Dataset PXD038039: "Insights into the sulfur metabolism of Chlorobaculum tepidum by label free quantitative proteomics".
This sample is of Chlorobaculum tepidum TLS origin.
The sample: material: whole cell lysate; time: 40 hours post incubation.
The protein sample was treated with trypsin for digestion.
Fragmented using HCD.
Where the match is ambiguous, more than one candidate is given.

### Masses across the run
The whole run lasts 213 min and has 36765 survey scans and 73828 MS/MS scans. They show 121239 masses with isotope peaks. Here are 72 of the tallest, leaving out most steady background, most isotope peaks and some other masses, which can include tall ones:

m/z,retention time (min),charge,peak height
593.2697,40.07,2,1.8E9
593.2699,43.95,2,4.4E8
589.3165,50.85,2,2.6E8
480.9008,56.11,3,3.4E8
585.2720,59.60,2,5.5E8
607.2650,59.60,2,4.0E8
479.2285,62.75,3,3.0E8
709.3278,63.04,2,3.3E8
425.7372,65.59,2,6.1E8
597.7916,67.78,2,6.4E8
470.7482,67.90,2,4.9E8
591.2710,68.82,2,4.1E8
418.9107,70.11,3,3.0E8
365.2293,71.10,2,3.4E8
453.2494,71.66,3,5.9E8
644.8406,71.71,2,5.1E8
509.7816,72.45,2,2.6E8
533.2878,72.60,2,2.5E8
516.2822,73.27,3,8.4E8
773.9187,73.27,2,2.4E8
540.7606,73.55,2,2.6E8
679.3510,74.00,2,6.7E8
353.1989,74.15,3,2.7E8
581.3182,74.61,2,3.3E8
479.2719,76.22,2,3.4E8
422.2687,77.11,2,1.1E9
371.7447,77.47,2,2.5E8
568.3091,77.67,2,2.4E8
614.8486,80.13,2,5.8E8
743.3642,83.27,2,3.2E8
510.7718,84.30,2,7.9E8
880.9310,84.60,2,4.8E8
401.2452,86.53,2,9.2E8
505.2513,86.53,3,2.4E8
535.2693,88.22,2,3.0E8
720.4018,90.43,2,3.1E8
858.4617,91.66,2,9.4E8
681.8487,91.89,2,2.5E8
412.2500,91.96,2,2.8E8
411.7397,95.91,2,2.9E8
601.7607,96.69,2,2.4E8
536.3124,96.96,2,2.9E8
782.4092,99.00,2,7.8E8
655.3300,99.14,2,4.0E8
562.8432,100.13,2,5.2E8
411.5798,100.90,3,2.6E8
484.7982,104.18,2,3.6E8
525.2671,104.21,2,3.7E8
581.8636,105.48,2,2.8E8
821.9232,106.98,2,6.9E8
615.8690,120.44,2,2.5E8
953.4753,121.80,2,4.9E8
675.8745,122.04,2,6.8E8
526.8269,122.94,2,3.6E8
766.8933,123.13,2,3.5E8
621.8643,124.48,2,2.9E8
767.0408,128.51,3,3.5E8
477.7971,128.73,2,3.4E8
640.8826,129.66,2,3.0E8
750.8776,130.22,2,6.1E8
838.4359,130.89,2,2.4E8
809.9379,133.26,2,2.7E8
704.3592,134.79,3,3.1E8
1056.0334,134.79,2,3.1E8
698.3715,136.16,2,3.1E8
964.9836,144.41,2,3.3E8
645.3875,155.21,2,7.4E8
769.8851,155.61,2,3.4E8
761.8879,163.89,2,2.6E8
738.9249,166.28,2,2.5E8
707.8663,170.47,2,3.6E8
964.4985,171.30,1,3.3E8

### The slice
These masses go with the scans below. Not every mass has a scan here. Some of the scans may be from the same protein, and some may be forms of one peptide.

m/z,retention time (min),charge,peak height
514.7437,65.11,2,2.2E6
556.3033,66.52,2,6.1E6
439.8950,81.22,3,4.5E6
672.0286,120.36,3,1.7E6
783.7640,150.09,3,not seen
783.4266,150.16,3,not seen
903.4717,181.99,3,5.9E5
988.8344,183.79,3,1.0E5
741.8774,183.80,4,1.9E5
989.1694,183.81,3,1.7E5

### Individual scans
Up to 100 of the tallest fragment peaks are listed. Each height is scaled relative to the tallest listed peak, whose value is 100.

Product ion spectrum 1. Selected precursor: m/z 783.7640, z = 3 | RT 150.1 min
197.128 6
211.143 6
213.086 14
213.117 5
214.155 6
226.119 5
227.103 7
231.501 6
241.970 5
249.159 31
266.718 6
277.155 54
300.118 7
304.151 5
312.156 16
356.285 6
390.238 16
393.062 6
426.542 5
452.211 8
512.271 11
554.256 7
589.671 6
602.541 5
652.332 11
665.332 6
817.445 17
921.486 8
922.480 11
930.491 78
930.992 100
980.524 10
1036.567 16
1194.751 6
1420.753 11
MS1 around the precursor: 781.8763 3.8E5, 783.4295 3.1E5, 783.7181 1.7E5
Hits:
1) YLLVPEGRPQPSGFVGYTVIR as its M+1 isotope [probable, 90%]
Source protein: Iron(III) ABC transporter, periplasmic iron-binding protein (CT0410, Q8KFB7)
Assigned peaks: 1420.753 -> y13 | 817.445 -> y15²⁺ | 930.491 -> y17²⁺ | 1036.567 -> y19²⁺ | 277.155 -> b2 | 390.238 -> b3 | 930.992 -> b17²⁺ | 921.486 -> y17-H2O²⁺ | 922.480 -> b17-NH3²⁺ | 249.159 -> a2 | 197.128 -> int VP | 226.119 -> int PQ | 227.103 -> int PE | 665.332 -> int PEGRPQ

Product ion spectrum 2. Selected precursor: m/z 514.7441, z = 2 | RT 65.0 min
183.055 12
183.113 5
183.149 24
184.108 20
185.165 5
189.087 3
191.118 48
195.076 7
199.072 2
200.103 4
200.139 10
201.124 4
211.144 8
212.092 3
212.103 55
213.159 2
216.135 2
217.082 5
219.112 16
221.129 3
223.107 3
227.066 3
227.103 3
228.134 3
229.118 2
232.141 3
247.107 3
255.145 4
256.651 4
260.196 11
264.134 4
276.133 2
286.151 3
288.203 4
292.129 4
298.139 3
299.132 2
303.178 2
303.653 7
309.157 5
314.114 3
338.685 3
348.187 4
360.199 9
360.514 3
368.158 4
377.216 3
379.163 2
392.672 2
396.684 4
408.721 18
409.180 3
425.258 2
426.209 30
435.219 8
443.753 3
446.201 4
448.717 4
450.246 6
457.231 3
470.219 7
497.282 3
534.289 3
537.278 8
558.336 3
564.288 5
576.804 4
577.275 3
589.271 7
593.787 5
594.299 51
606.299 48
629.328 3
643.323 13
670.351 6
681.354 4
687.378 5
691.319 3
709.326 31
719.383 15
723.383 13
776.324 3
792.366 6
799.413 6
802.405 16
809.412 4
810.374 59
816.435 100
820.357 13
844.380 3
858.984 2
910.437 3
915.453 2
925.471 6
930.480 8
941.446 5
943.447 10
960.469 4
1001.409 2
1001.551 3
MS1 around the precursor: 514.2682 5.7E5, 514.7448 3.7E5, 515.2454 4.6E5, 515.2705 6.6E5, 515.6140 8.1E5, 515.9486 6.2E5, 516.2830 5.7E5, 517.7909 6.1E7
Hits:
1) AFTDGSFQR [secure, 99%]
Source protein: Lipoate-protein ligase A, putative (CT1342, Q8KCS1)
Assigned peaks: 303.178 -> y2 | 450.246 -> y3 | 537.278 -> y4 | 594.299 -> y5 | 709.326 -> y6 | 810.374 -> y7 | 219.112 -> b2 | 286.151 -> y2-NH3 | 577.275 -> y5-NH3 | 691.319 -> y6-H2O | 792.366 -> y7-H2O | 396.684 -> y7-H2O²⁺ | 470.219 -> y8-H2O²⁺ | 191.118 -> a2 | 292.129 -> int GSF

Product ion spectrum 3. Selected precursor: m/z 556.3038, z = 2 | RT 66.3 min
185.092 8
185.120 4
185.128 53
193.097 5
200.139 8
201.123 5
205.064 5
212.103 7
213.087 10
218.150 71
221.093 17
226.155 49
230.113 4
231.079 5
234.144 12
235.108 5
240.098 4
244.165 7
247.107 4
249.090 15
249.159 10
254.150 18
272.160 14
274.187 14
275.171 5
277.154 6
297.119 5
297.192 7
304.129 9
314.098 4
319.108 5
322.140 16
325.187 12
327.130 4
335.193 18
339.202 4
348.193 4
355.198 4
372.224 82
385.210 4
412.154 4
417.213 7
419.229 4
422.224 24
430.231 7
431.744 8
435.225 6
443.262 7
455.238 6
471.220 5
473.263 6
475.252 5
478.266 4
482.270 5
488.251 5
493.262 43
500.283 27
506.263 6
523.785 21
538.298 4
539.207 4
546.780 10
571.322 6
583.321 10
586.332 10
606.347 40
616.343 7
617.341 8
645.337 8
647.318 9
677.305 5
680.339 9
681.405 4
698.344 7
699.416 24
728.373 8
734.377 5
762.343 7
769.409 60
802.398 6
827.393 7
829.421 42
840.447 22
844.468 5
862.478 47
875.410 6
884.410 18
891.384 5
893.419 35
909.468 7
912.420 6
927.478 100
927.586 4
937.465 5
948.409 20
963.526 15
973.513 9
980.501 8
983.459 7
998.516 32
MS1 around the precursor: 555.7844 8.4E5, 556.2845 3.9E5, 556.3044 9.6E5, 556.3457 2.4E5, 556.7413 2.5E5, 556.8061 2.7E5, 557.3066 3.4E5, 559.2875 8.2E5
Hits:
1) LASAYLASTSK [secure, 99%]
Source protein: HD domain-containing protein (CT1400, Q8KCL5)
Assigned peaks: 234.144 -> y2 | 335.193 -> y3 | 422.224 -> y4 | 493.262 -> y5 | 606.347 -> y6 | 769.409 -> y7 | 385.210 -> y7²⁺ | 840.447 -> y8 | 927.478 -> y9 | 998.516 -> y10 | 185.128 -> b2 | 272.160 -> b3 | 506.263 -> b5 | 475.252 -> y5-H2O | 909.468 -> y9-H2O | 455.238 -> y9-H2O²⁺ | 980.501 -> y10-H2O | 254.150 -> b3-H2O | 325.187 -> b4-H2O | 488.251 -> b5-H2O | 244.165 -> a3 | 478.266 -> a5 | 212.103 -> int ASA-H2O | 230.113 -> int ASA | 304.129 -> int SAY-H2O | 322.140 -> int SAY | 348.193 -> int AYL | 419.229 -> int AYLA | 435.225 -> int SAYL

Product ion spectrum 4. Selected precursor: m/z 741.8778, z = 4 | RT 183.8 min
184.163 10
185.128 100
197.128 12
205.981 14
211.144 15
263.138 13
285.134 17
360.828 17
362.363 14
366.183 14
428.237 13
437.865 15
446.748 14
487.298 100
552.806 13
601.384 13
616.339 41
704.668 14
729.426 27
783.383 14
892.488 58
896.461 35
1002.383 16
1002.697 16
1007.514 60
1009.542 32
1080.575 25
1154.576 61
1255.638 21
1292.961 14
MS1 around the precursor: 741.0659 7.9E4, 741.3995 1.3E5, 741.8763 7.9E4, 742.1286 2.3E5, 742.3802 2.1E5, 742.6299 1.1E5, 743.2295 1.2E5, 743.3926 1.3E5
Hits:
1) IAIAAAFHDLGIWTDNTFDYLEPSKR [probable, 90%]
Source protein: HD domain-containing protein (CT1400, Q8KCL5)
Assigned peaks: 487.298 -> y4 | 616.339 -> y5 | 729.426 -> y6 | 892.488 -> y7 | 446.748 -> y7²⁺ | 1007.514 -> y8 | 1154.576 -> y9 | 1255.638 -> y10 | 185.128 -> b2 | 1080.575 -> b11 | 285.134 -> int FH

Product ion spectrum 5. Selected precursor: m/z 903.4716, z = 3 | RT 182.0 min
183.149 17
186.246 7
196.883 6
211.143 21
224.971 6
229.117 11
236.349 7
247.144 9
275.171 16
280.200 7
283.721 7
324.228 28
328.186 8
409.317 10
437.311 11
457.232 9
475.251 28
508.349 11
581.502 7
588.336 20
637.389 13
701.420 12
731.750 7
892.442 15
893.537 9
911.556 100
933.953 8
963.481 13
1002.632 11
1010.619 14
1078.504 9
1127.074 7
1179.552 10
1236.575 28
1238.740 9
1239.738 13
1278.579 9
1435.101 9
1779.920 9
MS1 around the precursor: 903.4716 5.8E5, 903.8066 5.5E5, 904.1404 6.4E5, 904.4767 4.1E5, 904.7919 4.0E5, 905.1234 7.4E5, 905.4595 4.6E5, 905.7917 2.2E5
Hits:
1) KTASLDEFADTGYADLVPLLIAEAGK [probable, 90%]
Source protein: Lipoate-protein ligase A, putative (CT1342, Q8KCS1)
Assigned peaks: 275.171 -> y3 | 475.251 -> y5 | 588.336 -> y6 | 701.420 -> y7 | 911.556 -> y9 | 1010.619 -> y10 | 1238.740 -> y12 | 892.442 -> b8 | 963.481 -> b9 | 1078.504 -> b10 | 1179.552 -> b11 | 1236.575 -> b12 | 893.537 -> y9-H2O | 183.149 -> int PL-CO | 211.143 -> int PL | 229.117 -> int LD | 324.228 -> int PLL | 328.186 -> int DLV | 437.311 -> int PLLI | 508.349 -> int PLLIA | 637.389 -> int PLLIAE | 1239.738 -> y12+i

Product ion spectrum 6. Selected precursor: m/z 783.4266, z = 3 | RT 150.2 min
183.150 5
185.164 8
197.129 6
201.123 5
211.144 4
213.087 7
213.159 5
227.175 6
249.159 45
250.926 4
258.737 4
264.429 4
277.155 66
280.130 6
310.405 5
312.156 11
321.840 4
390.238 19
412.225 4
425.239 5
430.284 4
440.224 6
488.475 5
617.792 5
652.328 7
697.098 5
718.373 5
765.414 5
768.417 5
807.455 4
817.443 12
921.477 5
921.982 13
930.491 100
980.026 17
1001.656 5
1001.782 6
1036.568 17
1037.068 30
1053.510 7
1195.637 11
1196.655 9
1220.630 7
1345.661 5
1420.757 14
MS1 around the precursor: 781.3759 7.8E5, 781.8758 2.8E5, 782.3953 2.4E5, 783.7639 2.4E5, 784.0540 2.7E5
Hits:
1) YLLVPEGRPQPSGFVGYTVIR [probable, 90%]
Source protein: Iron(III) ABC transporter, periplasmic iron-binding protein (CT0410, Q8KFB7)
Assigned peaks: 1195.637 -> y11 | 1420.757 -> y13 | 817.443 -> y15²⁺ | 930.491 -> y17²⁺ | 980.026 -> y18²⁺ | 1036.568 -> y19²⁺ | 277.155 -> b2 | 390.238 -> b3 | 921.477 -> y17-H2O²⁺ | 921.982 -> b17-H2O²⁺ | 249.159 -> a2 | 185.164 -> int LV-CO | 197.129 -> int VP | 201.123 -> int TV | 213.159 -> int LV | 227.175 -> int LL | 440.224 -> int PEGR | 1037.068 -> y19²⁺+i

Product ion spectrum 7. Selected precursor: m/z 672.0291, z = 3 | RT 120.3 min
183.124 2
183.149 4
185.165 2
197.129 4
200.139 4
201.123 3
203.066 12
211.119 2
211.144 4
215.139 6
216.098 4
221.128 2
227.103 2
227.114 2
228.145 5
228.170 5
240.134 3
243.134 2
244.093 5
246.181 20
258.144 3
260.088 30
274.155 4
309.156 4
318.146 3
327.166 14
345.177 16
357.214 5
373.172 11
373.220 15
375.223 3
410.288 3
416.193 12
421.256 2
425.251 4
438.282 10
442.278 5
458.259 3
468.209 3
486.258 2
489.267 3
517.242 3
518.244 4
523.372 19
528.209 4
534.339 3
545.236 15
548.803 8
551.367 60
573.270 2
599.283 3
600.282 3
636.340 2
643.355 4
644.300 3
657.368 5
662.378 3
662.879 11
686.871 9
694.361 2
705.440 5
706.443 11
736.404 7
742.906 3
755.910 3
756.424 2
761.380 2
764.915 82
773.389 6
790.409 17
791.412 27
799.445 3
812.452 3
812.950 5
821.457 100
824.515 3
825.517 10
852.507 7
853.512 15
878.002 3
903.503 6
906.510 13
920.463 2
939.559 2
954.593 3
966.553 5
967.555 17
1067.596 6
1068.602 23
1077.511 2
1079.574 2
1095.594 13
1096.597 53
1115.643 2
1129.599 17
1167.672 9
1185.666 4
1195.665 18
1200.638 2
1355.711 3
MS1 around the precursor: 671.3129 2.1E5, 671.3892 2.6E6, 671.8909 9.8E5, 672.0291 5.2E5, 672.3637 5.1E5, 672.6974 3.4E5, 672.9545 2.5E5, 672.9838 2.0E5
Hits:
1) SDGIIGVSRPEFVNTPAVR [secure, 99%]
Source protein: Iron(III) ABC transporter, periplasmic iron-binding protein (CT0410, Q8KFB7)
Assigned peaks: 442.278 -> y4 | 657.368 -> y6 | 903.503 -> y8 | 1129.599 -> y10 | 643.355 -> y11²⁺ | 686.871 -> y12²⁺ | 736.404 -> y13²⁺ | 764.915 -> y14²⁺ | 821.457 -> y15²⁺ | 878.002 -> y16²⁺ | 906.510 -> y17²⁺ | 203.066 -> b2 | 260.088 -> b3 | 373.172 -> b4 | 486.258 -> b5 | 425.251 -> y4-NH3 | 1355.711 -> y12-NH3 | 755.910 -> y14-H2O²⁺ | 812.452 -> y15-H2O²⁺ | 812.950 -> y15-NH3²⁺ | 345.177 -> a4 | 458.259 -> a5 | 357.214 -> int IGVS
Probably mixed in: RAPLIPGFNEVK [z=2] - 228.145 -> b2 | 246.181 -> y2 | 375.223 -> y3 | 438.282 -> b4 | 489.267 -> y4 | 551.367 -> b5 | 705.440 -> b7 | 790.409 -> y7 | 852.507 -> b8 | 966.553 -> b9 | 1095.594 -> b10

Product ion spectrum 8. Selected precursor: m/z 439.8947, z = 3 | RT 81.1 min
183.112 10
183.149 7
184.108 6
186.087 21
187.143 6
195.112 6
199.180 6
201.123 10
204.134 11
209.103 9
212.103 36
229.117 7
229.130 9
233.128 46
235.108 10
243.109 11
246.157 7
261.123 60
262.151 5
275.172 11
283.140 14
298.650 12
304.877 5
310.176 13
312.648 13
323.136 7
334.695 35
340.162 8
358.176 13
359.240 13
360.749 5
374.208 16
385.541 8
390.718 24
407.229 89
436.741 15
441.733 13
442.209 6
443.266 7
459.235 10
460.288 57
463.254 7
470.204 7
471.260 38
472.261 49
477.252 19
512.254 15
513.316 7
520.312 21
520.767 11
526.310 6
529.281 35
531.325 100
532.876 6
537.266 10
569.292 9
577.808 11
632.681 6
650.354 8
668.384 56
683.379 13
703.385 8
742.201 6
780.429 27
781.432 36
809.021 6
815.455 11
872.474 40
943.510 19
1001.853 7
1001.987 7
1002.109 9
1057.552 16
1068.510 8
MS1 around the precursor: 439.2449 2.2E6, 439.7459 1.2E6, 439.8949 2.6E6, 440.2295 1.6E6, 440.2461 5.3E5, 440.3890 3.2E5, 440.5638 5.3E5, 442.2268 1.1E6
Hits:
1) YPNAGFHATLAR [secure, 99%]
Source protein: HD domain-containing protein (CT1400, Q8KCL5)
Assigned peaks: 246.157 -> y2 | 359.240 -> y3 | 460.288 -> y4 | 531.325 -> y5 | 668.384 -> y6 | 334.695 -> y6²⁺ | 815.455 -> y7 | 872.474 -> y8 | 436.741 -> y8²⁺ | 943.510 -> y9 | 472.261 -> y9²⁺ | 1057.552 -> y10 | 529.281 -> y10²⁺ | 577.808 -> y11²⁺ | 385.541 -> y11³⁺ | 261.123 -> b2 | 229.130 -> y2-NH3 | 443.266 -> y4-NH3 | 513.316 -> y5-H2O | 463.254 -> y9-H2O²⁺ | 520.767 -> y10-NH3²⁺ | 569.292 -> y11-NH3²⁺ | 233.128 -> a2 | 184.108 -> int PN-CO | 186.087 -> int NA | 209.103 -> int HA | 212.103 -> int PN | 243.109 -> int NAG | 283.140 -> int PNA | 340.162 -> int PNAG

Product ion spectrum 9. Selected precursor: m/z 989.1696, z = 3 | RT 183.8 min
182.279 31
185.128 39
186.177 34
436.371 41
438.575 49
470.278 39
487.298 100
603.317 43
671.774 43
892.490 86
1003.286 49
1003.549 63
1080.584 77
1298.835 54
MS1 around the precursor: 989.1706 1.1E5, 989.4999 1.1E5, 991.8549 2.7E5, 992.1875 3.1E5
Hits:
1) IAIAAAFHDLGIWTDNTFDYLEPSKR as its M+1 isotope [uncertain, 60%]
Source protein: HD domain-containing protein (CT1400, Q8KCL5), if the peptide is right
Assigned peaks: 487.298 -> y4 | 892.490 -> y7 | 185.128 -> b2 | 1080.584 -> b11 | 470.278 -> y4-NH3

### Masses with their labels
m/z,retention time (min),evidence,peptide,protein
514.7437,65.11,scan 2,AFTDGSFQR,"Lipoate-protein ligase A, putative (Q8KCS1)"
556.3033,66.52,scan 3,LASAYLASTSK,HD domain-containing protein (Q8KCL5)
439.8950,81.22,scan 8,YPNAGFHATLAR,HD domain-containing protein (Q8KCL5)
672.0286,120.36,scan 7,SDGIIGVSRPEFVNTPAVR,"Iron(III) ABC transporter, periplasmic iron-binding protein (Q8KFB7)"
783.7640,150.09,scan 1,YLLVPEGRPQPSGFVGYTVIR as its M+1 isotope,"Iron(III) ABC transporter, periplasmic iron-binding protein (Q8KFB7)"
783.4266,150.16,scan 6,YLLVPEGRPQPSGFVGYTVIR,"Iron(III) ABC transporter, periplasmic iron-binding protein (Q8KFB7)"
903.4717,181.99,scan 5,KTASLDEFADTGYADLVPLLIAEAGK,"Lipoate-protein ligase A, putative (Q8KCS1)"
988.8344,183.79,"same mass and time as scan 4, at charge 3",IAIAAAFHDLGIWTDNTFDYLEPSKR,HD domain-containing protein (Q8KCL5)
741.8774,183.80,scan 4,IAIAAAFHDLGIWTDNTFDYLEPSKR,HD domain-containing protein (Q8KCL5)
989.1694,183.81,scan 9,IAIAAAFHDLGIWTDNTFDYLEPSKR as its M+1 isotope (uncertain),"HD domain-containing protein (Q8KCL5), if the peptide is right"

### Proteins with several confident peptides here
- Scans 1, 6 and 7: 2 peptides of Iron(III) ABC transporter, periplasmic iron-binding protein (CT0410, Q8KFB7). These scans cover residues 87-107 and 130-148 of its 403 residues.
- Scans 2 and 5: 2 peptides of Lipoate-protein ligase A, putative (CT1342, Q8KCS1). These scans cover residues 3-11 and 189-214 of its 238 residues.
- Scans 3, 4 and 8: 3 peptides of HD domain-containing protein (CT1400, Q8KCL5). These scans cover residues 102-138 and 198-209 of its 228 residues. Scan 9 may belong here too.